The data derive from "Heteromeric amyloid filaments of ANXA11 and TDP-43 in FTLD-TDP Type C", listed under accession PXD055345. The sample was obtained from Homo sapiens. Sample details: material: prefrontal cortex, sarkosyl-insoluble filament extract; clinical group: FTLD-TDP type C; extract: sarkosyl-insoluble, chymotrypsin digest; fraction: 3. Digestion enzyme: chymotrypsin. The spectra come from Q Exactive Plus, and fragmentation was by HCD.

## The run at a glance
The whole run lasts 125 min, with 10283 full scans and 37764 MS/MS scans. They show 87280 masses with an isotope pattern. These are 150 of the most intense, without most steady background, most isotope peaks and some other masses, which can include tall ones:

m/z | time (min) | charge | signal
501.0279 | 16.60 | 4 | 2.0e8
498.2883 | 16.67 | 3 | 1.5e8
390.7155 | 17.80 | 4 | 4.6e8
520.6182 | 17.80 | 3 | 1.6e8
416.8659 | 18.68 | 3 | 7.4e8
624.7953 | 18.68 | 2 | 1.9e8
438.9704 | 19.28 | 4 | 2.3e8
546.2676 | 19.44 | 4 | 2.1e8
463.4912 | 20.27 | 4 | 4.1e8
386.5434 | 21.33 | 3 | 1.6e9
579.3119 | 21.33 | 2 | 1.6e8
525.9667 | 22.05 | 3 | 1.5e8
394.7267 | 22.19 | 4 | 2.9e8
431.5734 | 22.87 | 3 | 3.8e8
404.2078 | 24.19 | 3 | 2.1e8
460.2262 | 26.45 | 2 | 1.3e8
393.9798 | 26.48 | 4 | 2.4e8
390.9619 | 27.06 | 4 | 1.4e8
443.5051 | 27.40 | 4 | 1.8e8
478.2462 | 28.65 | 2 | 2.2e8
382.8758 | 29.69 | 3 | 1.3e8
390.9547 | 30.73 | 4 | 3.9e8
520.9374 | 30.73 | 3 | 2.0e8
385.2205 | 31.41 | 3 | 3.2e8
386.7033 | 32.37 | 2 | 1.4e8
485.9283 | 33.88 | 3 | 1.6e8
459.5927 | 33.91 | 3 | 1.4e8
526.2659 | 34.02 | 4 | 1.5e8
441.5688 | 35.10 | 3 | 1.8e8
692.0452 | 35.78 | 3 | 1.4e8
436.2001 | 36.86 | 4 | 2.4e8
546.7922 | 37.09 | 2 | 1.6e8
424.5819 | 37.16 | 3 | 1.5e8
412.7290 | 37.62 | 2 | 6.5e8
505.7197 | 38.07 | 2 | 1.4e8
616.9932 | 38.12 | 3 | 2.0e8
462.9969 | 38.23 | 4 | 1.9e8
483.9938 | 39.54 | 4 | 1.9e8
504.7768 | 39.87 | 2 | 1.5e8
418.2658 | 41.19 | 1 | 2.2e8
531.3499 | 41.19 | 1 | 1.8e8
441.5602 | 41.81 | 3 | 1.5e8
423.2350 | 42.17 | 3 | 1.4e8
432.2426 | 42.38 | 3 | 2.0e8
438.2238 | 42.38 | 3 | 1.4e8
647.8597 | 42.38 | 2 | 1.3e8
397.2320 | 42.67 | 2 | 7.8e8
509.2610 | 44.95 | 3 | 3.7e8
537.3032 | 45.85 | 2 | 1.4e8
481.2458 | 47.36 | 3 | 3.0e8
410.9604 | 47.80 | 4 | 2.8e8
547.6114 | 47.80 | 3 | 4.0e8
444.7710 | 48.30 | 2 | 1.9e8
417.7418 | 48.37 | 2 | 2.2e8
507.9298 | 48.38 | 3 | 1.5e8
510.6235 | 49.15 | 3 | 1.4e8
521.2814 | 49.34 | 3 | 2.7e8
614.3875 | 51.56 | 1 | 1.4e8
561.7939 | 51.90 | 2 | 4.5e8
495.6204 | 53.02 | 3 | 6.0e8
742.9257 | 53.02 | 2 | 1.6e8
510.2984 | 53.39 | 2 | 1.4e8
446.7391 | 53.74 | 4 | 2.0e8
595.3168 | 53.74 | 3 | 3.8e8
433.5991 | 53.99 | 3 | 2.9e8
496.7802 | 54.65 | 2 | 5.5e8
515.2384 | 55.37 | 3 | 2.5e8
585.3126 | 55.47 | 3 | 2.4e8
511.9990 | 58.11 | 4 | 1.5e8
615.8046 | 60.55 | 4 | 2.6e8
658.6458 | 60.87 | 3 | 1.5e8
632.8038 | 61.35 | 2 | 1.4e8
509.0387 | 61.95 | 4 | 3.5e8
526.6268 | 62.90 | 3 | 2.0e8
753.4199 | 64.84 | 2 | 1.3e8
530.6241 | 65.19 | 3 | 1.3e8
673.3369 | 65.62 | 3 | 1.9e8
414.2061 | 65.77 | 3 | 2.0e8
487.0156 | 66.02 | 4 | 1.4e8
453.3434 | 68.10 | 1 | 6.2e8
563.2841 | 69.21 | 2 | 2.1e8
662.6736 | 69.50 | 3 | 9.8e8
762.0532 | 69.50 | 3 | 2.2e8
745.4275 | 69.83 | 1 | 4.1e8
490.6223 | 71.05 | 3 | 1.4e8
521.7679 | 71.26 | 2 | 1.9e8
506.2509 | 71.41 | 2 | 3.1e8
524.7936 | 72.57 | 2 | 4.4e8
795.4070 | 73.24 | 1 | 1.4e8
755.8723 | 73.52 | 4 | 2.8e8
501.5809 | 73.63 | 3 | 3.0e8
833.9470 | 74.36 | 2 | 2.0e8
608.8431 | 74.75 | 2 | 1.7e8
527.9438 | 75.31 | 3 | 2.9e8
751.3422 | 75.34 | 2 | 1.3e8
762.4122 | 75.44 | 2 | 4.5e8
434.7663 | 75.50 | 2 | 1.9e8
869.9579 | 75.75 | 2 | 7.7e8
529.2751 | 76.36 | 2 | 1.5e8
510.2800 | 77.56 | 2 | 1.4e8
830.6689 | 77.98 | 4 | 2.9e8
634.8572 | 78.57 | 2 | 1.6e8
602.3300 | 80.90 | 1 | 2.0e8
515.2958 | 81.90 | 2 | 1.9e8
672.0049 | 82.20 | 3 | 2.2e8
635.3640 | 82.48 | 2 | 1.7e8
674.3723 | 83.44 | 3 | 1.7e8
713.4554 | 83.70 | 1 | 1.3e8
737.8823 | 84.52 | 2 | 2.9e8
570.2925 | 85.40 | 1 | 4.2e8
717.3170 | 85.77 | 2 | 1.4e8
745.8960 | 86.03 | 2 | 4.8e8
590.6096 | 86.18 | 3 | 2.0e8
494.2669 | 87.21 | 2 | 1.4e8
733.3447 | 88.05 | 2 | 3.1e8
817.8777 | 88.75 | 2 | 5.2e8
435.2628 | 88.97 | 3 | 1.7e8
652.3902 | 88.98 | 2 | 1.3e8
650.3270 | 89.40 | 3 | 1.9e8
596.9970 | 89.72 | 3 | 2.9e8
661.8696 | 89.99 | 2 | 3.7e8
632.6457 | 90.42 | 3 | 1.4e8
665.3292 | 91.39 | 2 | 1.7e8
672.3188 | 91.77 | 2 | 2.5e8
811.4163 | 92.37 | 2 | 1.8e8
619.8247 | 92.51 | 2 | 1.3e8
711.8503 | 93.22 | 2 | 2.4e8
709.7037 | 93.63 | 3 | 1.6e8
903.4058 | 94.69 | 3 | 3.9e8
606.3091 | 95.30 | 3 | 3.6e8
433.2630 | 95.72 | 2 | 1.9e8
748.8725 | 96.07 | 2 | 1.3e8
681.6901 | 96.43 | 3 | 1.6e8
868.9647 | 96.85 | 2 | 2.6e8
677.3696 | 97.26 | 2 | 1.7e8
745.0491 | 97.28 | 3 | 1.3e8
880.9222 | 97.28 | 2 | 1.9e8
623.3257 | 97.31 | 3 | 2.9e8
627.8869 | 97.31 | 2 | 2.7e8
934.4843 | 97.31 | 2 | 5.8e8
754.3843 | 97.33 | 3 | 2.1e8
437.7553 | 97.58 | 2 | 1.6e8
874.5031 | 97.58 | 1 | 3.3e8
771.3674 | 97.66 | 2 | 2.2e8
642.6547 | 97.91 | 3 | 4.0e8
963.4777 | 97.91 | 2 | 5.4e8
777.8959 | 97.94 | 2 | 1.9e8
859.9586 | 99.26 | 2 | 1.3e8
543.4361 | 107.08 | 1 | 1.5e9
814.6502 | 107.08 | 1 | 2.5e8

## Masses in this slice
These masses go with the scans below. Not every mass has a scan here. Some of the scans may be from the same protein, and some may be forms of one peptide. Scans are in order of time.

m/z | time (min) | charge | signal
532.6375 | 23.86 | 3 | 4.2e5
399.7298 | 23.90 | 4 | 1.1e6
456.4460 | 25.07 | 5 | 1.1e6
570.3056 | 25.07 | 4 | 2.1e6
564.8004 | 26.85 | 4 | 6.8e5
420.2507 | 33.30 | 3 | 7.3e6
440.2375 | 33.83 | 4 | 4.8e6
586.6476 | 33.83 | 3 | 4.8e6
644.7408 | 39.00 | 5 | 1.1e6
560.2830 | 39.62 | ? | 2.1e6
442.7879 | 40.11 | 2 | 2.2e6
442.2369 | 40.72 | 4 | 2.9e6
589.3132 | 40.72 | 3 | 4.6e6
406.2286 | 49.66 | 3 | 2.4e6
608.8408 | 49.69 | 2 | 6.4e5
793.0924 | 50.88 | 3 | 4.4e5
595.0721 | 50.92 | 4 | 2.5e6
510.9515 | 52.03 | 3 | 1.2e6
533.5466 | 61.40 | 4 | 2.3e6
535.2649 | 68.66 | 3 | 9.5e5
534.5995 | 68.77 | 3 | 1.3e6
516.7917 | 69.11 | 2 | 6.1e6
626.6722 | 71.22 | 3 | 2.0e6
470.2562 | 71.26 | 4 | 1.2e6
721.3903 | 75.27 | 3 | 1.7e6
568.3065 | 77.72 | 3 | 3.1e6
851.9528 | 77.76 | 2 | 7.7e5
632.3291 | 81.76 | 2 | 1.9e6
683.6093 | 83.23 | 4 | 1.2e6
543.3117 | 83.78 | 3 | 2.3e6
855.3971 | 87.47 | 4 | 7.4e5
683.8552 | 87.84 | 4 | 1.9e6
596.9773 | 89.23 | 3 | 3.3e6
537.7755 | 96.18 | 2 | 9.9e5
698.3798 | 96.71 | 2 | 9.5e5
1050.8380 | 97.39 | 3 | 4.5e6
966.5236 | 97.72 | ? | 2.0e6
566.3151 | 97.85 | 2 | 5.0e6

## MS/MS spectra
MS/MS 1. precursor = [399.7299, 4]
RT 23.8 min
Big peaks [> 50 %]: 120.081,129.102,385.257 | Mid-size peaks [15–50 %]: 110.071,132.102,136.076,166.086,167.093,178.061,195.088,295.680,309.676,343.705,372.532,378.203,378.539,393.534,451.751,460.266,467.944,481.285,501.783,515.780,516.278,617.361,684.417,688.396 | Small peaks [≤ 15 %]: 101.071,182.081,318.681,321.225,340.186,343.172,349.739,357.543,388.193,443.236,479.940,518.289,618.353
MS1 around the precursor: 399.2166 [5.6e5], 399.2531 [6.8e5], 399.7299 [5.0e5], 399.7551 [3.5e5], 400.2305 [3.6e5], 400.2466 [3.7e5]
Ions assigned: y1 +L at 132.102; y4 +RET at 518.289; y5 +V at 617.361; y6 +A at 688.396; y13+++ at 467.944; b2 +GH at 195.088; b7++ at 340.186; a2 at 167.093; imm(H) at 110.071
Leading candidate: GHSRIAGTKAVRETL - fairly confident

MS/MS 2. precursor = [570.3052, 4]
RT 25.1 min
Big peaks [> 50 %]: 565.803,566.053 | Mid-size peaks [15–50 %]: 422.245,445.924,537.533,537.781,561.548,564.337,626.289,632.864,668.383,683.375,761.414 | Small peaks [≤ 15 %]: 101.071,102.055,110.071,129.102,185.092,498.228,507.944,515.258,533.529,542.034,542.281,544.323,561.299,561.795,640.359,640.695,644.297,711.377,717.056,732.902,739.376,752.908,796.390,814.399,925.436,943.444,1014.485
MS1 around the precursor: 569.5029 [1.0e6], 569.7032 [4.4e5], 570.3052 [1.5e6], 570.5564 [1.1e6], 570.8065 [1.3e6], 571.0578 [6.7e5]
Ions assigned: y4 at 544.323; y9++ at 564.337; y10++ +H at 632.864; y10+++ at 422.245; y11++ +A at 668.383; y11+++ at 445.924; y12++ +E at 732.902; y13++ +G at 761.414; y13+++ at 507.944; y16+++ +RQL at 640.359; y17+++ +E at 683.375; y18+++ +T at 717.056; b5 at 644.297; b7 +LG at 814.399; b8 +E at 943.444; b9 +A at 1014.485; b13++ at 739.376; y13-NH3++ at 752.908; b4-H2O at 498.228; b5-H2O at 626.289; b7-H2O at 796.390; b8-H2O at 925.436; a1 at 102.055; precursor-H2O++++ at 565.803; precursor-NH3++++ at 566.053; internal TERQ at 515.258; imm(Q) at 101.071; imm(H) at 110.071; y16+++ isotope at 640.695
Leading candidate: ETERQLGEAHGRLKEQRQL - confident

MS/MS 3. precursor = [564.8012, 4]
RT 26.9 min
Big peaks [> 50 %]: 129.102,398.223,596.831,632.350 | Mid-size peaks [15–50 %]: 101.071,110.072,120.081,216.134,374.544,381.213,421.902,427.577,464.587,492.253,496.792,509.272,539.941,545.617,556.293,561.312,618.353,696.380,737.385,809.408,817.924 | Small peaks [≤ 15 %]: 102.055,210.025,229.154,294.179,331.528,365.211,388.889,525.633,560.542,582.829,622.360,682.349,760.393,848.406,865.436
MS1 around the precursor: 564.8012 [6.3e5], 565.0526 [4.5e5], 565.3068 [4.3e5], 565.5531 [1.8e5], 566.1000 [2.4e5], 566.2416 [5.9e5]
Ions assigned: y2 +KF at 294.179; y3 +S at 381.213; y4 +Q at 509.272; y5 +L at 622.360; y6 +D at 737.385; y7 +Q at 865.436; b8++ at 496.792; b8+++ at 331.528; b9++ +E at 561.312; b9+++ at 374.544; b10++ +A at 596.831; b10+++ at 398.223; b11++ +A at 632.350; b11+++ at 421.902; b12++ +Q at 696.380; b12+++ at 464.587; b14++ +QD at 817.924; b14+++ at 545.617; y4-NH3 at 492.253; y7-NH3 at 848.406; b14-NH3++ at 809.408; precursor-NH3++++ at 560.542; internal SK at 216.134; imm(Q) at 101.071; imm(E) at 102.055; imm(H) at 110.072; imm(F) at 120.081
Leading candidate: IRKRTAEHEAAQQDLQSKF - confident

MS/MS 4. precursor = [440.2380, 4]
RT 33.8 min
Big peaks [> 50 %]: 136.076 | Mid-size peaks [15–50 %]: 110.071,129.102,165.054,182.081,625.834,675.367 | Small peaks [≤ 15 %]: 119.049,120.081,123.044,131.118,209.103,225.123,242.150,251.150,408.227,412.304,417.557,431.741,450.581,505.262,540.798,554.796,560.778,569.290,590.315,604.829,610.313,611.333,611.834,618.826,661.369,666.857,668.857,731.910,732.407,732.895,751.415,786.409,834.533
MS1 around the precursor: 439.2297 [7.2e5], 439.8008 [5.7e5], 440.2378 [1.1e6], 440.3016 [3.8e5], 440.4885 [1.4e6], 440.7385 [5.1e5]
Ions assigned: y1 +Y at 182.081; b2 +LQ at 242.150; b7 at 786.409; b10++ +KQH at 590.315; b11++ +A at 625.834; b11+++ at 417.557; b12++ +V at 675.367; b12+++ at 450.581; b13++ +I at 731.910; b2-NH3 at 225.123; b12-NH3++ at 666.857; internal HA at 209.103; imm(H) at 110.071; imm(Y) at 136.076; b13++ isotope at 732.407
Leading candidate: LQSRSVDKQHAVINY - confident

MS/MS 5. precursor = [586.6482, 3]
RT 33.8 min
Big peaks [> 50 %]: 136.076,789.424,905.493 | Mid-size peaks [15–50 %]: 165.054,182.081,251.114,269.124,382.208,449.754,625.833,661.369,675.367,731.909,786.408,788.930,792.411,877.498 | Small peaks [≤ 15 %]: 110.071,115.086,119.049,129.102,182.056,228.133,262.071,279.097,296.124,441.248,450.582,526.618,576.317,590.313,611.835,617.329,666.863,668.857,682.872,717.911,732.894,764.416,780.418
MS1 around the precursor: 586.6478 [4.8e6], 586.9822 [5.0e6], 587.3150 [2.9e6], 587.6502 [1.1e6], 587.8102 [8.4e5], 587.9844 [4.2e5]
The same neutral mass as scan 4, at another charge and at about the same time. Recurring here: that scan's b7, b10++, b11++, b12++, b13++ and y1.
Ions assigned: y1 +Y at 182.081; y2 +N at 296.124; b7 at 786.408; b10++ +KQH at 590.313; b11++ +A at 625.833; b12++ +V at 675.367; b13++ +I at 731.909; b14++ +N at 788.930; y2-NH3 at 279.097; b14-NH3++ at 780.418; internal IN at 228.133; imm(H) at 110.071; imm(Y) at 136.076
Leading candidate: LQSRSVDKQHAVINY - fairly confident

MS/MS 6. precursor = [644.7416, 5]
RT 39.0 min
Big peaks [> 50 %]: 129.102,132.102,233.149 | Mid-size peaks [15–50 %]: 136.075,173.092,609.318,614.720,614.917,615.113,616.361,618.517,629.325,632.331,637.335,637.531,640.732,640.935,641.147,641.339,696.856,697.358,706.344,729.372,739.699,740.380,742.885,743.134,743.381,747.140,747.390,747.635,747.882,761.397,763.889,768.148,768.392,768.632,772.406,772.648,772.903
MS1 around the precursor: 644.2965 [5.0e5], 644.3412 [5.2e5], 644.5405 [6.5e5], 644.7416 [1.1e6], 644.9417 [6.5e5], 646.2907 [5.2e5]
Ions assigned: y1 +L at 132.102; y2 +T at 233.149; b2++ +KK at 129.102; b5 +EQD at 629.325; b10++ at 632.331; b11++ +E at 696.856; b17+++ at 706.344; y14-NH3++ at 772.406; precursor-H2O^5 at 640.732; precursor-NH3^5 at 640.935; imm(Y) at 136.075; b11++ isotope at 697.358; y14-NH3++ isotope at 772.903
Leading candidate: KKEQDYTKLEEKHNEESVSKKNIQATL selected as M+2 - fairly confident

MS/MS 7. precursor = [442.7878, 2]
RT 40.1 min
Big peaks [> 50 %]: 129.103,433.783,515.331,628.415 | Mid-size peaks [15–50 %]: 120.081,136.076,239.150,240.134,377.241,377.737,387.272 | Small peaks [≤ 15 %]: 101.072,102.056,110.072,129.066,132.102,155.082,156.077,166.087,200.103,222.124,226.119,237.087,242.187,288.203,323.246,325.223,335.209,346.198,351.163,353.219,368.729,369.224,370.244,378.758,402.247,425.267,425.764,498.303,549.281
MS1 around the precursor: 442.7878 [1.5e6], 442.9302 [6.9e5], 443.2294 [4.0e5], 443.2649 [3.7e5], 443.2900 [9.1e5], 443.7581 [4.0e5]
Ions assigned: y1 +L at 132.102; y2 +R at 288.203; y3 +V at 387.272; y4 +Q at 515.331; y5 +I at 628.415; y6++ +K at 378.758; b3 +QKI at 370.244; b4 +Q at 498.303; b6++ +VR at 377.241; b2-H2O at 239.150; b2-NH3 at 240.134; b3-NH3 at 353.219; b6-NH3++ at 368.729; a1 at 101.072; precursor-H2O++ at 433.783; internal KI at 242.187
Leading candidate: QKIQVRL - confident

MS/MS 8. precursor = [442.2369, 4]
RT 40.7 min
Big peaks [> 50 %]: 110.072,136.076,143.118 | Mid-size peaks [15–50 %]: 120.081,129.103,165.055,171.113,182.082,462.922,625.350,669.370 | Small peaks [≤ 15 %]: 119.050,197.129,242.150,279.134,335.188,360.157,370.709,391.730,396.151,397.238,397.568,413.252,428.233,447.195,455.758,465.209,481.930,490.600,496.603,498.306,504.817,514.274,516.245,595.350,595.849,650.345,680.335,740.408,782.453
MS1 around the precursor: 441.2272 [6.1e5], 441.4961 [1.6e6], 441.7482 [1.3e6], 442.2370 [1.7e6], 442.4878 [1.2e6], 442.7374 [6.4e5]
Ions assigned: y1 +Y at 182.082; y2 +P at 279.134; b2 +GL at 171.113; b3 +A at 242.150; b9++ at 455.758; b12++ +LPE at 625.350; b13+++ +H at 462.922; b14+++ +T at 496.603; a2 at 143.118; internal PEHT at 465.209; internal PKRSEA at 669.370; imm(H) at 110.072; imm(Y) at 136.076
Leading candidate: GLAPKRSEALPEHTPY - fairly confident

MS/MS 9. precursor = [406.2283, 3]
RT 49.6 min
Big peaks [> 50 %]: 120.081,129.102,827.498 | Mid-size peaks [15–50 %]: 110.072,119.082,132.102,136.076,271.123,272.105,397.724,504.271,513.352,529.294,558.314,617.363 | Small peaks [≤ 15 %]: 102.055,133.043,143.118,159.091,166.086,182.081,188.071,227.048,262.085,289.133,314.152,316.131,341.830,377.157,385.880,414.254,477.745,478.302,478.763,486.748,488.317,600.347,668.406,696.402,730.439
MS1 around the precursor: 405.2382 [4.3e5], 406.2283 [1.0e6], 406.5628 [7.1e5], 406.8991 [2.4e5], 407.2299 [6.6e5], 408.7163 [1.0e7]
Ions assigned: y1 +L at 132.102; y4 +RSL at 488.317; y5 +E at 617.363; y6 +L at 730.439; y7 +P at 827.498; y7++ at 414.254; y8++ +K at 478.302; y9++ +C[+57.0215] at 558.314; b2 +TC[+57.0215] at 262.085; b8++ at 486.748; b8-H2O++ at 477.745; internal PLERSL at 696.402; imm(E) at 102.055; imm(C(cam)) at 133.043
Leading candidate: TC[+57.0215]KPLERSLL - confident

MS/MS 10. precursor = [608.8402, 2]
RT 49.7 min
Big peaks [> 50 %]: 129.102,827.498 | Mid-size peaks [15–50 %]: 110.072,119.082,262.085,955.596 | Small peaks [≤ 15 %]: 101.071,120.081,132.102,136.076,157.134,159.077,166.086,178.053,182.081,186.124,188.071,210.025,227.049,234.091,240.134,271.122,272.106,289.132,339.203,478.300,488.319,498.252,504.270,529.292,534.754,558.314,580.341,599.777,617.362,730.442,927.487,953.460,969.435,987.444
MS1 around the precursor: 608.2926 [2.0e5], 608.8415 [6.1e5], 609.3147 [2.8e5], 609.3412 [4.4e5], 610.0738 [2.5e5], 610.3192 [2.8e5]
Same neutral mass as scan 9, at another charge and at about the same time. The peaks in common include that scan's b2, y1, y4, y5, y6, y7, y8++ and y9++.
Ions assigned: y1 +L at 132.102; y4 +RSL at 488.319; y5 +E at 617.362; y6 +L at 730.442; y7 +P at 827.498; y8 +K at 955.596; y8++ at 478.300; y9++ +C[+57.0215] at 558.314; b2 +TC[+57.0215] at 262.085; a2 at 234.091; internal C[+57.0215]K at 289.132
Leading candidate: TC[+57.0215]KPLERSLL - confident

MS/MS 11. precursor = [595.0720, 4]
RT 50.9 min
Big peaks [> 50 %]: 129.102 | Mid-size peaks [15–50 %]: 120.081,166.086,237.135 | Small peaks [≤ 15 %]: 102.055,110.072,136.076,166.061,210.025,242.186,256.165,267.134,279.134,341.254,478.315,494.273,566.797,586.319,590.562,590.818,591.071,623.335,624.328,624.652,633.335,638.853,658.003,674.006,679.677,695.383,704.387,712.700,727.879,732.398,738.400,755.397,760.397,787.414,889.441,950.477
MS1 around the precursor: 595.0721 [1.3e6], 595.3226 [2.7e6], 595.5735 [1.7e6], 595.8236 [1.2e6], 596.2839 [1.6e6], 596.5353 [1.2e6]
Ions assigned: y1 +F at 166.086; y2 +T at 267.134; y5 +KVE at 623.335; y6 +H at 760.397; y7 +E at 889.441; y16++ at 950.477; y17+++ +H at 679.677; y18+++ +V at 712.700; y19+++ +K at 755.397; y19++++ at 566.797; b2 +IK at 242.186; b3 +V at 341.254; b4 +H at 478.315; b12++ at 695.383; b18+++ at 704.387; precursor-H2O++++ at 590.562; precursor-NH3++++ at 590.818; internal VH at 237.135; internal HLDK at 494.273; imm(E) at 102.055; imm(H) at 110.072; imm(F) at 120.081; precursor-NH3++++ isotope at 591.071
Leading candidate: IKVHLDKAQQNNVEHKVETF - confident

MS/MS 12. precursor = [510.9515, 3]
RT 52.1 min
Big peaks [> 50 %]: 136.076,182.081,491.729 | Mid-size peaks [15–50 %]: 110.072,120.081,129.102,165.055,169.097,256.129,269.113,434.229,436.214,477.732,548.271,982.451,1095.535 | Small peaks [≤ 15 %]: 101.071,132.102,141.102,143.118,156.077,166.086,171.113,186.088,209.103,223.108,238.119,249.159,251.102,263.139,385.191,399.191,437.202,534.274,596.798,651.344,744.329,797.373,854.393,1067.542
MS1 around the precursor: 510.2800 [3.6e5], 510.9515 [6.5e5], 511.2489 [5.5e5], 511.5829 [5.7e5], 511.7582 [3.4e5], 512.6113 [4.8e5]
Ions assigned: no assignments
Leading candidate: unidentified

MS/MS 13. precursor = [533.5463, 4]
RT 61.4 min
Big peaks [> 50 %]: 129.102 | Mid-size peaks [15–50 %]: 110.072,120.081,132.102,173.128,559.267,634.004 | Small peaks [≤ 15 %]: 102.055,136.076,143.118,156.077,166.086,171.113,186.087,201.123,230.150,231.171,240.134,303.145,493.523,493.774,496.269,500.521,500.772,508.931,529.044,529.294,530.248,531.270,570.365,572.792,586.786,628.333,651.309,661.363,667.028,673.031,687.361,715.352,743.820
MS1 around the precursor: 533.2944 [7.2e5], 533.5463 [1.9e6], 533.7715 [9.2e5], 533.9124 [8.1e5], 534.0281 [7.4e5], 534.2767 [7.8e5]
Ions assigned: y1 +L at 132.102; y2 +V at 231.171; b4 at 559.267; b5 +K at 687.361; b9++ at 530.248; b10++ +I at 586.786; b11++ +E at 651.309; b12++ +K at 715.352; b16+++ at 634.004; b17+++ +V at 667.028; y5-H2O at 570.365; a1 at 102.055; a4 at 531.270; precursor-NH3++++ at 529.044; precursor-NH3++++ isotope at 529.294
Leading candidate: ERC[+57.0215]LKGEGEIEKLQTKVL selected as M+1 - fairly confident

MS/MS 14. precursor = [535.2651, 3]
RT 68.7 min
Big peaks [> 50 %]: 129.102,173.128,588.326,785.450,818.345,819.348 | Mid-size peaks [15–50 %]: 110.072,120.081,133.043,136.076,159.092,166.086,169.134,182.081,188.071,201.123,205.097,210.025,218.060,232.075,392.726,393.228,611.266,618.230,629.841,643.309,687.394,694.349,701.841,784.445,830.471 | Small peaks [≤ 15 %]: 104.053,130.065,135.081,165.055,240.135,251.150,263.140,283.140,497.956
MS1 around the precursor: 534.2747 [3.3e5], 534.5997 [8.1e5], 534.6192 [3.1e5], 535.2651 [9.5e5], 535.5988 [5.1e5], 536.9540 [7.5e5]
Ions assigned: y1 +W at 205.097; y4 +NRL at 588.326; y5 +V at 687.394; y6 +P at 784.445; y6++ at 392.726; b2 +SI at 201.123; b7 at 818.345; b5-H2O++ at 263.140; a2 at 173.128; imm(C(cam)) at 133.043; imm(W) at 159.092; y6++ isotope at 393.228; y6 isotope at 785.450; b7 isotope at 819.348
Leading candidate: SIREGC[+57.0215]DPVNRLW selected as M+2 - fairly confident

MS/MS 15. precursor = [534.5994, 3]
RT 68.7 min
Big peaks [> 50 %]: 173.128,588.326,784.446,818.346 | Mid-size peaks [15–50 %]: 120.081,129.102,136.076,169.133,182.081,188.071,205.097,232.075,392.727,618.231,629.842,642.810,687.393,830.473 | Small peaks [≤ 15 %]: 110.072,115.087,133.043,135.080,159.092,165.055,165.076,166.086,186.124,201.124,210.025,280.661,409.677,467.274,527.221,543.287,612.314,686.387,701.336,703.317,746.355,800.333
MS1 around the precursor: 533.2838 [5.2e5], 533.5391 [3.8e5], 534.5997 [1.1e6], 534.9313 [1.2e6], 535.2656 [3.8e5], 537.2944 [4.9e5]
Ions assigned: y1 +W at 205.097; y4 +NRL at 588.326; y5 +V at 687.393; y6 +P at 784.446; y6++ at 392.727; y11++ at 701.336; b2 +SI at 201.124; b5 +REG at 543.287; b6 +C[+57.0215] at 703.317; b7 +D at 818.346; b7++ at 409.677; b11++ at 642.810; b7-H2O at 800.333; a2 at 173.128; internal PVNR at 467.274; imm(C(cam)) at 133.043; imm(W) at 159.092
Leading candidate: SIREGC[+57.0215]DPVNRLW - confident

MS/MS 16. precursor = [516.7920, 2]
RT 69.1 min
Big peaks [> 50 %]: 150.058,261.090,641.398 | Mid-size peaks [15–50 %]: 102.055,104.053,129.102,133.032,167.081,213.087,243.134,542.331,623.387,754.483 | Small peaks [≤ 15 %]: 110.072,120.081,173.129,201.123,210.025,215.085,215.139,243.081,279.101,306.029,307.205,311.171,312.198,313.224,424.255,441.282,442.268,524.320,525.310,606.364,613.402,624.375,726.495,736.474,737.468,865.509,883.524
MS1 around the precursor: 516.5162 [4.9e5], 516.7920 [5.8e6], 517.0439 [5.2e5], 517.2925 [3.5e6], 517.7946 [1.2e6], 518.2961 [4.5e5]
Ions assigned: y1 +M at 150.058; y2 +E at 279.101; b3 +KAL at 313.224; b4 +Q at 441.282; b5 +T at 542.331; b6 +V at 641.398; b7 +I at 754.483; b8 +E at 883.524; b8++ at 442.268; y2-H2O at 261.090; b4-NH3 at 424.255; b5-H2O at 524.320; b6-H2O at 623.387; b6-NH3 at 624.375; b6-H2O++ at 312.198; b7-H2O at 736.474; b8-H2O at 865.509; a6 at 613.402; internal TV-CO at 173.129; internal TV at 201.123; internal IE-CO at 215.139; internal IE at 243.134; imm(E) at 102.055; imm(M) at 104.053
Leading candidate: KALQTVIEM - fairly confident

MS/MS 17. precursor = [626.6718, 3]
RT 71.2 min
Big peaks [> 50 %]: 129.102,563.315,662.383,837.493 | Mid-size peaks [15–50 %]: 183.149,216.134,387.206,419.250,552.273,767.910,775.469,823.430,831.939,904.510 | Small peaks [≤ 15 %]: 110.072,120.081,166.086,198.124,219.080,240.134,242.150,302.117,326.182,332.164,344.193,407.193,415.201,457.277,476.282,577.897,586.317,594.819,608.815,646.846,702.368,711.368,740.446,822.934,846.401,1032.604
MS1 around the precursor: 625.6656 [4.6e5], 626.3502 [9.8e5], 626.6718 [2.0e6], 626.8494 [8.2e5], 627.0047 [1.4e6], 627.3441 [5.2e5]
Ions assigned: y4 at 476.282; y5 +S at 563.315; y6 +V at 662.383; y7 +I at 775.469; y8 +E at 904.510; y9 +K at 1032.604; y11++ +ME at 646.846; y12++ +E at 711.368; y13++ +L at 767.910; y14++ +Q at 831.939; b2 +SK at 216.134; b3 +Q at 344.193; b4 +L at 457.277; b5 +E at 586.317; b7 +ME at 846.401; b9++ +KE at 552.273; b10++ +I at 608.815; y12-H2O++ at 702.368; y14-H2O++ at 822.934; y14-NH3++ at 823.430; b2-H2O at 198.124; b3-H2O at 326.182; internal QL at 242.150
Leading candidate: SKQLEMEKEIVSSTRL - confident

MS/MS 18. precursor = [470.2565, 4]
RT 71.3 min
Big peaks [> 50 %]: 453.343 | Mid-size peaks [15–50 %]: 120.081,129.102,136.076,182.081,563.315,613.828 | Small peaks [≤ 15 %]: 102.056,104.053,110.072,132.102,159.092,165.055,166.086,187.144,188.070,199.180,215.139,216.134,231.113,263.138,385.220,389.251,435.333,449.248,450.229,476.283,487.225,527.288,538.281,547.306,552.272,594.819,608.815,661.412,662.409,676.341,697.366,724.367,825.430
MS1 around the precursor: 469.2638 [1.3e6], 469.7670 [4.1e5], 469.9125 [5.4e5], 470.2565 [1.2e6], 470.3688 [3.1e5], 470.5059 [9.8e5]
The same neutral mass as scan 17, in a different charge state and at about the same time. Shared peaks include that scan's b2, b9++, b10++, y4 and y5.
Ions assigned: y1 +L at 132.102; y3 +TR at 389.251; y4 +S at 476.283; y5 +S at 563.315; b2 +SK at 216.134; b9++ at 552.272; b10++ +I at 608.815; imm(E) at 102.056; imm(M) at 104.053
Leading candidate: SKQLEMEKEIVSSTRL - fairly confident

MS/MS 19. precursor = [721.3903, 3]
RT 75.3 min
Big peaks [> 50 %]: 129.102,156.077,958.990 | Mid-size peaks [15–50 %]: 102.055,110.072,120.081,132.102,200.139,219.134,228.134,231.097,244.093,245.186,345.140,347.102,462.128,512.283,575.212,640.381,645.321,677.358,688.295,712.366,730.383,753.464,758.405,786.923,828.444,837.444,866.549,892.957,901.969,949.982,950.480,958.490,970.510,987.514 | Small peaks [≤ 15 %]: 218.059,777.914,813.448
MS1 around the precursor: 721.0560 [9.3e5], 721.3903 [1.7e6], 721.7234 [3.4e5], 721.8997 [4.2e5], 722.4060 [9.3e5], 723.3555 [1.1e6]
Ions assigned: y1 +L at 132.102; y2 +L at 245.186; b6 at 645.321; b7 +L at 758.405; b9 +TQ at 987.514; b17++ at 958.490; b14-NH3++ at 777.914; b16-NH3++ at 892.957; b17-NH3++ at 949.982; internal TEN at 345.140; imm(E) at 102.055; b17-NH3++ isotope at 950.480; b17++ isotope at 958.990
Leading candidate: KSSVNELTQKNQTLTENLL selected as M+2 - leaning; else KSSVNELTQKN[+0.9840]QTLTENLL selected as M+1 - doubtful
Deamidation and a 13C precursor both add about 1 Da.

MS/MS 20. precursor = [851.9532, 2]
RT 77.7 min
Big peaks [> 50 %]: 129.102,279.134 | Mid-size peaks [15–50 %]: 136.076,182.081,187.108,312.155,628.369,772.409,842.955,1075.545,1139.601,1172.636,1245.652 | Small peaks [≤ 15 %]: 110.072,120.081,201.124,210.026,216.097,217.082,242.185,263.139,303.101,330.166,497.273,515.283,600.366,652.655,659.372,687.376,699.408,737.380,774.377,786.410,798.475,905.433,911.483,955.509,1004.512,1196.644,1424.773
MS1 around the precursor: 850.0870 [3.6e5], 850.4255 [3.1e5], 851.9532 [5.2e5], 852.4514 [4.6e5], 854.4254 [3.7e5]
Ions assigned: y6 at 659.372; y8 +MD at 905.433; y9 +V at 1004.512; y10 +A at 1075.545; y12 +GI at 1245.652; y13++ +K at 687.376; b2 +ES at 217.082; b3 +I at 330.166; b5 +KG at 515.283; b6 +I at 628.369; b7 +A at 699.408; b8 +V at 798.475; b11 +MDK at 1172.636; b15++ at 786.410; b3-H2O at 312.155; b5-H2O at 497.273; precursor-H2O++ at 842.955
Leading candidate: ESIKGIAVMDKEGNVL - confident

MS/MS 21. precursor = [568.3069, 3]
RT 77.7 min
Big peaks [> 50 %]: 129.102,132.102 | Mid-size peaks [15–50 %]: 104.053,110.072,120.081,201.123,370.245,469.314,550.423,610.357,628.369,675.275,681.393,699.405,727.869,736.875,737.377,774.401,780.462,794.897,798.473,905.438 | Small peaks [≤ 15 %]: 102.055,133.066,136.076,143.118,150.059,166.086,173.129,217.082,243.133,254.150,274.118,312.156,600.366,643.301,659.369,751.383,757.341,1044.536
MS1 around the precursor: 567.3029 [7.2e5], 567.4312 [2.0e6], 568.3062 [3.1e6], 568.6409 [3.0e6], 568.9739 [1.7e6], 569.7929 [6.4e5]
Same neutral mass as scan 20, at another charge and at about the same time. Recurring here: that scan's b2, b6, b7, b8, y6 and y8.
Ions assigned: y1 +L at 132.102; y6 at 659.369; y7 +D at 774.401; y8 +M at 905.438; b2 +ES at 217.082; b6 at 628.369; b7 +A at 699.405; b8 +V at 798.473; b10 +MD at 1044.536; b14++ at 736.875; b3-H2O at 312.156; b6-H2O at 610.357; b7-H2O at 681.393; b8-H2O at 780.462; b14-H2O++ at 727.869; a1 at 102.055; internal SI-CO at 173.129; internal SI at 201.123; internal KGIA at 370.245; imm(M) at 104.053; b14++ isotope at 737.377
Leading candidate: ESIKGIAVMDKEGNVL - confident

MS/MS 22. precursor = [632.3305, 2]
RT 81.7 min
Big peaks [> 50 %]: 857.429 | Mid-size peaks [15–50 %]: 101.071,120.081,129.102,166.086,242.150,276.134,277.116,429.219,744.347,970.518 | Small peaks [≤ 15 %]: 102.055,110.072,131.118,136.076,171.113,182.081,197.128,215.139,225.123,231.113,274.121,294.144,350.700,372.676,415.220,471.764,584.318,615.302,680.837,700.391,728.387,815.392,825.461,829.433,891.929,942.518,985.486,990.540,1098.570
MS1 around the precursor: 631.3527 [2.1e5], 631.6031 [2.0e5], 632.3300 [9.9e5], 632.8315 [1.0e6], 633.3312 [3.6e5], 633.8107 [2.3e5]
Ions assigned: y1 +F at 166.086; y2 +Q at 294.144; y8 at 990.540; b2 +IC[+57.0215] at 274.121; b5 +GRQ at 615.302; b6 +I at 728.387; b7 +E at 857.429; b7++ at 429.219; b8 +I at 970.518; b9 +Q at 1098.570; y2-H2O at 276.134; y2-NH3 at 277.116; a6 at 700.391; a7 at 829.433; a8 at 942.518; internal QI at 242.150; imm(Q) at 101.071; imm(E) at 102.055; imm(F) at 120.081
Leading candidate: IC[+57.0215]GRQIEIQF - confident

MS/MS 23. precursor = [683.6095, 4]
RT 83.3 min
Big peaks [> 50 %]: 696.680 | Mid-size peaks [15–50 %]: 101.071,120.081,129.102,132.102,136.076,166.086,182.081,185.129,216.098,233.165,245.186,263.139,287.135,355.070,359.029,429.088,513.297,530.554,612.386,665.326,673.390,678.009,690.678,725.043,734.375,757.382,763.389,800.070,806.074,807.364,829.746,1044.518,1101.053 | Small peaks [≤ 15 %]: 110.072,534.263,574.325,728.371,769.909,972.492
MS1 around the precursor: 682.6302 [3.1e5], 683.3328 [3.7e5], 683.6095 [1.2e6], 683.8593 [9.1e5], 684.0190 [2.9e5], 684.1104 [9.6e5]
Ions assigned: y1 +L at 132.102; y2 +L at 245.186; b6 at 574.325; b7 +V at 673.390; b15++ at 769.909; b18++ +EFE at 972.492; b20++ +SG at 1044.518; b20+++ at 696.680; b21++ +I at 1101.053; b21+++ at 734.375; b22+++ +S at 763.389; b23+++ +Q at 806.074; b24+++ +A at 829.746; internal AL at 185.129; internal SQ at 216.098; internal SQA at 287.135; imm(Q) at 101.071; imm(F) at 120.081
Leading candidate: SSSAKIVKPNGEKPDEFESGISQALL - fairly confident

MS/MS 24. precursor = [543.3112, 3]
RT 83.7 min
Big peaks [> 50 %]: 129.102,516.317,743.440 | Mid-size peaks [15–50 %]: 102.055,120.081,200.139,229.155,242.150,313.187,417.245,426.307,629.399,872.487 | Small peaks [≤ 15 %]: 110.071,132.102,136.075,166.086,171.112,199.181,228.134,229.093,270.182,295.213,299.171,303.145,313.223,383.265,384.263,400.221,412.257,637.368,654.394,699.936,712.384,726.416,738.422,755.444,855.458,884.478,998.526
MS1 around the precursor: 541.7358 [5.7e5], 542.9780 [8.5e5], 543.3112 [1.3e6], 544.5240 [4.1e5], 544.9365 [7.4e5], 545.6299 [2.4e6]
Ions assigned: y1 +L at 132.102; y3 +RE at 417.245; y4 +V at 516.317; y5 +L at 629.399; y6 +N at 743.440; y7 +E at 872.487; b2 +AK at 200.139; b3 +I at 313.223; b4 +I at 426.307; b6 +NN at 654.394; b7 +T at 755.444; b8 +E at 884.478; b9 +N at 998.526; y3-NH3 at 400.221; y6-NH3 at 726.416; y7-NH3 at 855.458; b3-H2O at 295.213; b6-NH3 at 637.368; b7-NH3 at 738.422; internal IN at 228.134; internal NN at 229.093; imm(E) at 102.055
Leading candidate: AKIINNTENLVREL selected as M+1 - confident

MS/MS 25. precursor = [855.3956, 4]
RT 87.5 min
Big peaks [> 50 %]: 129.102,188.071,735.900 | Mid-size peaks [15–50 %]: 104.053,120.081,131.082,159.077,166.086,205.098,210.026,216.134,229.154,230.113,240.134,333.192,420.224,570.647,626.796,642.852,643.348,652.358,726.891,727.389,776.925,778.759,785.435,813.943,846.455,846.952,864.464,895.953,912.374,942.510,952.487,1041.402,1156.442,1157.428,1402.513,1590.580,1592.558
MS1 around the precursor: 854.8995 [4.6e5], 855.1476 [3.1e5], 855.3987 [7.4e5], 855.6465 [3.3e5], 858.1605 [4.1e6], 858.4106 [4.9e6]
Ions assigned: y1 +W at 205.098; y2 +K at 333.192; y3 +S at 420.224; y7 at 912.374; y8 +E at 1041.402; y9 +D at 1156.442; y11 +DM at 1402.513; y13 +GM at 1590.580; b15++ at 735.900; b16++ +V at 785.435; b17++ +G at 813.943; b18++ +T at 864.464; b20++ +VG at 942.510; b2-NH3 at 240.134; b2-H2O++ at 120.081; b13-H2O++ at 642.852; b13-NH3++ at 643.348; b15-H2O++ at 726.891; b15-NH3++ at 727.389; b16-NH3++ at 776.925; internal SA-CO at 131.082; internal SA at 159.077; internal SK at 216.134; internal SAA at 230.113; imm(M) at 104.053
Leading candidate: QKDKKGISTSAASPAVGTVGMDMDEDDDFSKW selected as M+2 - fairly confident

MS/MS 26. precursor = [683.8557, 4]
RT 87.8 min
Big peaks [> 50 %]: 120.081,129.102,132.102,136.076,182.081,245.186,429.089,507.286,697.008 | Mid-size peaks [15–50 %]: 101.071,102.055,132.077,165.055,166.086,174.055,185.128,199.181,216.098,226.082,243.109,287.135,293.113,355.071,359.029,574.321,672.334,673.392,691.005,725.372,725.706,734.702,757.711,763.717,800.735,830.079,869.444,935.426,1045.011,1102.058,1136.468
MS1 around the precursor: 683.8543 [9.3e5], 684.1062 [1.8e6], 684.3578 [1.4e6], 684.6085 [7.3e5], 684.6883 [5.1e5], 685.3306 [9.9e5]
Relative to scan 23, this peptide measures about 0.98 Da heavier. Recurring here: that scan's b6, b7, y1 and y2. Shifted by that mass, divided by the ion's charge: scan 23's b20++ to 1045.011, b20+++ to 697.008, b21+++ to 734.702, b22+++ to 763.717, b24+++ to 830.079.
Ions assigned: y1 +L at 132.102; y2 +L at 245.186; b6 at 574.321; b7 +V at 673.392; b10++ +KPN[+0.9840] at 507.286; b20++ at 1045.011; b20+++ at 697.008; b21+++ +I at 734.702; b22+++ +S at 763.717; b24+++ +QA at 830.079; internal SQA at 287.135; imm(Q) at 101.071; imm(E) at 102.055; imm(F) at 120.081
Leading candidate: SSSAKIVKPN[+0.9840]GEKPDEFESGISQALL - fairly confident

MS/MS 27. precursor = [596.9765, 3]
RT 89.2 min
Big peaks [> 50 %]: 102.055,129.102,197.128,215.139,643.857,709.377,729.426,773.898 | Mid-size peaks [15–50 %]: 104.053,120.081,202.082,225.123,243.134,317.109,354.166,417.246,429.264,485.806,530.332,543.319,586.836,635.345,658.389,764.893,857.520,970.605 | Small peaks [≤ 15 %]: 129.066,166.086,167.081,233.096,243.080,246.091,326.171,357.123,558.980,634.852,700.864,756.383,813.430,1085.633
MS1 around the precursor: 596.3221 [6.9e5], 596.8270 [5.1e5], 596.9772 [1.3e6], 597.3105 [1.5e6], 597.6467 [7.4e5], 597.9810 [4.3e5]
Ions assigned: y3 +REL at 417.246; y4 +L at 530.332; y5 +Q at 658.389; y6 +A at 729.426; y7 +K at 857.520; y7++ at 429.264; y8 +L at 970.605; y8++ at 485.806; y9 +D at 1085.633; y9++ at 543.319; y10++ +S at 586.836; y11++ +N at 643.857; y12++ +M at 709.377; y13++ +E at 773.898; b2 +EL at 243.134; b13++ at 764.893; y11-H2O++ at 634.852; y11-NH3++ at 635.345; y12-NH3++ at 700.864; b2-H2O at 225.123; b3-H2O at 354.166; b13-NH3++ at 756.383; a1 at 102.055; a2 at 215.139; internal NS at 202.082; internal MN at 246.091; internal NSD at 317.109; imm(M) at 104.053
Leading candidate: ELEMNSDLKAQLREL - confident

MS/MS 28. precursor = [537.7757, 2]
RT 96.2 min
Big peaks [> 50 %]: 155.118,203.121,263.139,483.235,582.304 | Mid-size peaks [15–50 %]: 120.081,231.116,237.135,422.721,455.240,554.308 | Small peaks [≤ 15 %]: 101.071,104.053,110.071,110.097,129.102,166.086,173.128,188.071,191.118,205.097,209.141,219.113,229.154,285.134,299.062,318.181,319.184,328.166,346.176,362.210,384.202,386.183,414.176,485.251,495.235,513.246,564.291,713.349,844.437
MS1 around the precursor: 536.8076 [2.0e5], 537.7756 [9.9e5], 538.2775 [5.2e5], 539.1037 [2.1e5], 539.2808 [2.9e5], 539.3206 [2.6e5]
Ions assigned: y1 +F at 166.086; y2 +P at 263.139; y3 +V at 362.210; y7 at 844.437; y7++ at 422.721; b2 +VM at 231.116; b3 +P at 328.166; b6 +TFH at 713.349; b8++ +VP at 455.240; a2 at 203.121; internal HV-CO at 209.141; internal HV at 237.135; internal FH at 285.134; internal PTF at 346.176; internal FHV at 384.202; internal TFH at 386.183; internal PTFH at 483.235; internal TFHV at 485.251; internal PTFHV at 582.304; imm(M) at 104.053; imm(H) at 110.071; imm(F) at 120.081
Leading candidate: VMPTFHVPF - confident

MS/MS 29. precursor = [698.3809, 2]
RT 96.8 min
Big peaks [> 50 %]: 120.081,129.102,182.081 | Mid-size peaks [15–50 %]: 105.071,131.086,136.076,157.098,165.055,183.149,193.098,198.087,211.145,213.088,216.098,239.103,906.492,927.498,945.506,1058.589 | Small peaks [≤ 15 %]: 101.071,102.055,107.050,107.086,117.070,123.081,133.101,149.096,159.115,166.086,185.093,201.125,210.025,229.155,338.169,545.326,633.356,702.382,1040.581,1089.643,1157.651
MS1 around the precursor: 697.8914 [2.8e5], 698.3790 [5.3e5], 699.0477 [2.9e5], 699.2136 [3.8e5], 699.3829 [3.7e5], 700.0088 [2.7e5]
Ions assigned: y1 +Y at 182.081; y2 +G at 239.103; y3 +V at 338.169; b6 at 702.382; b9 +VGS at 945.506; b10 +I at 1058.589; b11 +V at 1157.651; b9-H2O at 927.498; b10-H2O at 1040.581; internal VG-CO at 129.102; internal VG at 157.098; internal PL-CO at 183.149; internal SI at 201.125; internal PL at 211.145; imm(F) at 120.081; imm(Y) at 136.076
Leading candidate: KTFPLDVGSIVGY - fairly confident

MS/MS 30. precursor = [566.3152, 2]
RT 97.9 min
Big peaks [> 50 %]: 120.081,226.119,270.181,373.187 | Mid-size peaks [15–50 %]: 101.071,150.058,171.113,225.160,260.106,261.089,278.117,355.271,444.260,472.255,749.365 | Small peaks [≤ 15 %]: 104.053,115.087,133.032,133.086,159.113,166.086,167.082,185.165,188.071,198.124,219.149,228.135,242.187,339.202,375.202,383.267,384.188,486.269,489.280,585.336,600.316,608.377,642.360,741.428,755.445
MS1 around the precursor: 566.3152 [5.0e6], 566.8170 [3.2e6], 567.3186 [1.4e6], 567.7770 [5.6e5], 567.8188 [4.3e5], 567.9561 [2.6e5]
Ions assigned: y1 +M at 150.058; y2 +Q at 278.117; y6 at 749.365; b2 +LG at 171.113; b3 +V at 270.181; b4 +I at 383.267; b6 +PQ at 608.377; b7 +F at 755.445; y2-H2O at 260.106; y2-NH3 at 261.089; a3 at 242.187; a4 at 355.271; internal PQ-CO at 198.124; internal PQ at 226.119; internal VQ at 228.135; internal IPQ at 339.202; internal PQF at 373.187; internal QFV at 375.202; internal PQFV at 472.255; internal IPQF at 486.269; internal PQFVQ at 600.316; imm(Q) at 101.071; imm(M) at 104.053; imm(F) at 120.081
Leading candidate: LGVIPQFVQM - confident

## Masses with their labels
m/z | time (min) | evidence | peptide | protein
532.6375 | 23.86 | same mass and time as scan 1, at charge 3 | GHSRIAGTKAVRETL | SFXN4
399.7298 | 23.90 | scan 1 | GHSRIAGTKAVRETL | SFXN4
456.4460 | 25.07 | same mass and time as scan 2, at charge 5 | ETERQLGEAHGRLKEQRQL | EEA1
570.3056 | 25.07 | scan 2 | ETERQLGEAHGRLKEQRQL | EEA1
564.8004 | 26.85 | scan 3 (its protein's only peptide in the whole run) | IRKRTAEHEAAQQDLQSKF | KTN1 (rests on one peptide)
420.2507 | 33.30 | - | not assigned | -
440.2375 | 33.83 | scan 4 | LQSRSVDKQHAVINY | CEP170B (or a close relative)
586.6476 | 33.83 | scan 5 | LQSRSVDKQHAVINY | CEP170B (or a close relative)
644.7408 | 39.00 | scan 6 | KKEQDYTKLEEKHNEESVSKKNIQATL selected as M+2 | EEA1
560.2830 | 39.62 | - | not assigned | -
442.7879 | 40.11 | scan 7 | QKIQVRL | RPS7
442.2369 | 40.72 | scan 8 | GLAPKRSEALPEHTPY | CEP170B
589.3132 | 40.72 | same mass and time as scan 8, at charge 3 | GLAPKRSEALPEHTPY | CEP170B
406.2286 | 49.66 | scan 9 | TC[+57.0215]KPLERSLL | SFXN4
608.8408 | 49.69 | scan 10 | TC[+57.0215]KPLERSLL | SFXN4
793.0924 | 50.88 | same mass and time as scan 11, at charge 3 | IKVHLDKAQQNNVEHKVETF | RPS7
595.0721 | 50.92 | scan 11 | IKVHLDKAQQNNVEHKVETF | RPS7
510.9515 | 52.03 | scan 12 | not assigned | -
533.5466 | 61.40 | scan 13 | ERC[+57.0215]LKGEGEIEKLQTKVL selected as M+1 | EEA1
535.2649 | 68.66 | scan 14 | SIREGC[+57.0215]DPVNRLW selected as M+2 | PREP
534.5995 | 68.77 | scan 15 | SIREGC[+57.0215]DPVNRLW | PREP
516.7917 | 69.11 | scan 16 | KALQTVIEM | -
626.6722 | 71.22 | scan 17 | SKQLEMEKEIVSSTRL | EEA1
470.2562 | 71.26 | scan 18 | SKQLEMEKEIVSSTRL | EEA1
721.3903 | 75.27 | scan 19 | KSSVNELTQKNQTLTENLL selected as M+2 (uncertain) | EEA1
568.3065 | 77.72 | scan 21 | ESIKGIAVMDKEGNVL | SFXN4
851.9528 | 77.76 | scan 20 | ESIKGIAVMDKEGNVL | SFXN4
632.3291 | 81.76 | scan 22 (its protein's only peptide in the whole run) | IC[+57.0215]GRQIEIQF | SRSF10 (rests on one peptide)
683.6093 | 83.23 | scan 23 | SSSAKIVKPNGEKPDEFESGISQALL | RPS7
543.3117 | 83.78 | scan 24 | AKIINNTENLVREL selected as M+1 | PSAT1
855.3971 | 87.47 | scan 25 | QKDKKGISTSAASPAVGTVGMDMDEDDDFSKW selected as M+2 | APOB
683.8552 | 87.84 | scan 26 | SSSAKIVKPN[+0.9840]GEKPDEFESGISQALL | RPS7
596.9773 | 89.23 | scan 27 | ELEMNSDLKAQLREL | RPS7
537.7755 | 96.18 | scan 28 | VMPTFHVPF | APOB
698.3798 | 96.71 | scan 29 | KTFPLDVGSIVGY | PREP
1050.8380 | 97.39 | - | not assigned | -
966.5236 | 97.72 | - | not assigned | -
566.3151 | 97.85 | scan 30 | LGVIPQFVQM | SFXN4

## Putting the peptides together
- Scans 1, 9, 10, 20, 21 and 30: 4 peptides of Sideroflexin-4 (SFXN4, Q6P4A7). These scans cover residues 158-167, 178-187 and 220-250 of its 337 residues.
- Scans 2, 6, 13, 17, 18 and 19: 5 peptides of Early endosome antigen 1 (EEA1, Q15075). These scans cover residues 294-339, 425-443, 771-786 and 1297-1314 of its 1411 residues.
- Scans 4, 5 and 8: 2 peptides of Centrosomal protein of 170 kDa protein B (CEP170B, Q9Y4F5). These scans cover residues 34-48 and 125-140 of its 1589 residues. 1 of the peptides could also come from a close relative.
- Scans 7, 11, 23, 26 and 27: 4 peptides of Small ribosomal subunit protein eS7 (RPS7, P62081). These scans cover residues 3-43, 73-79 and 154-173 of its 194 residues.
- Scans 14, 15 and 29: 2 peptides of Prolyl endopeptidase (PREP, P48147). These scans cover residues 250-262 and 373-385 of its 710 residues.
- Scans 25 and 28: 2 peptides of Apolipoprotein B-100 (APOB, P04114). These scans cover residues 3745-3753 and 3991-4022 of its 4563 residues.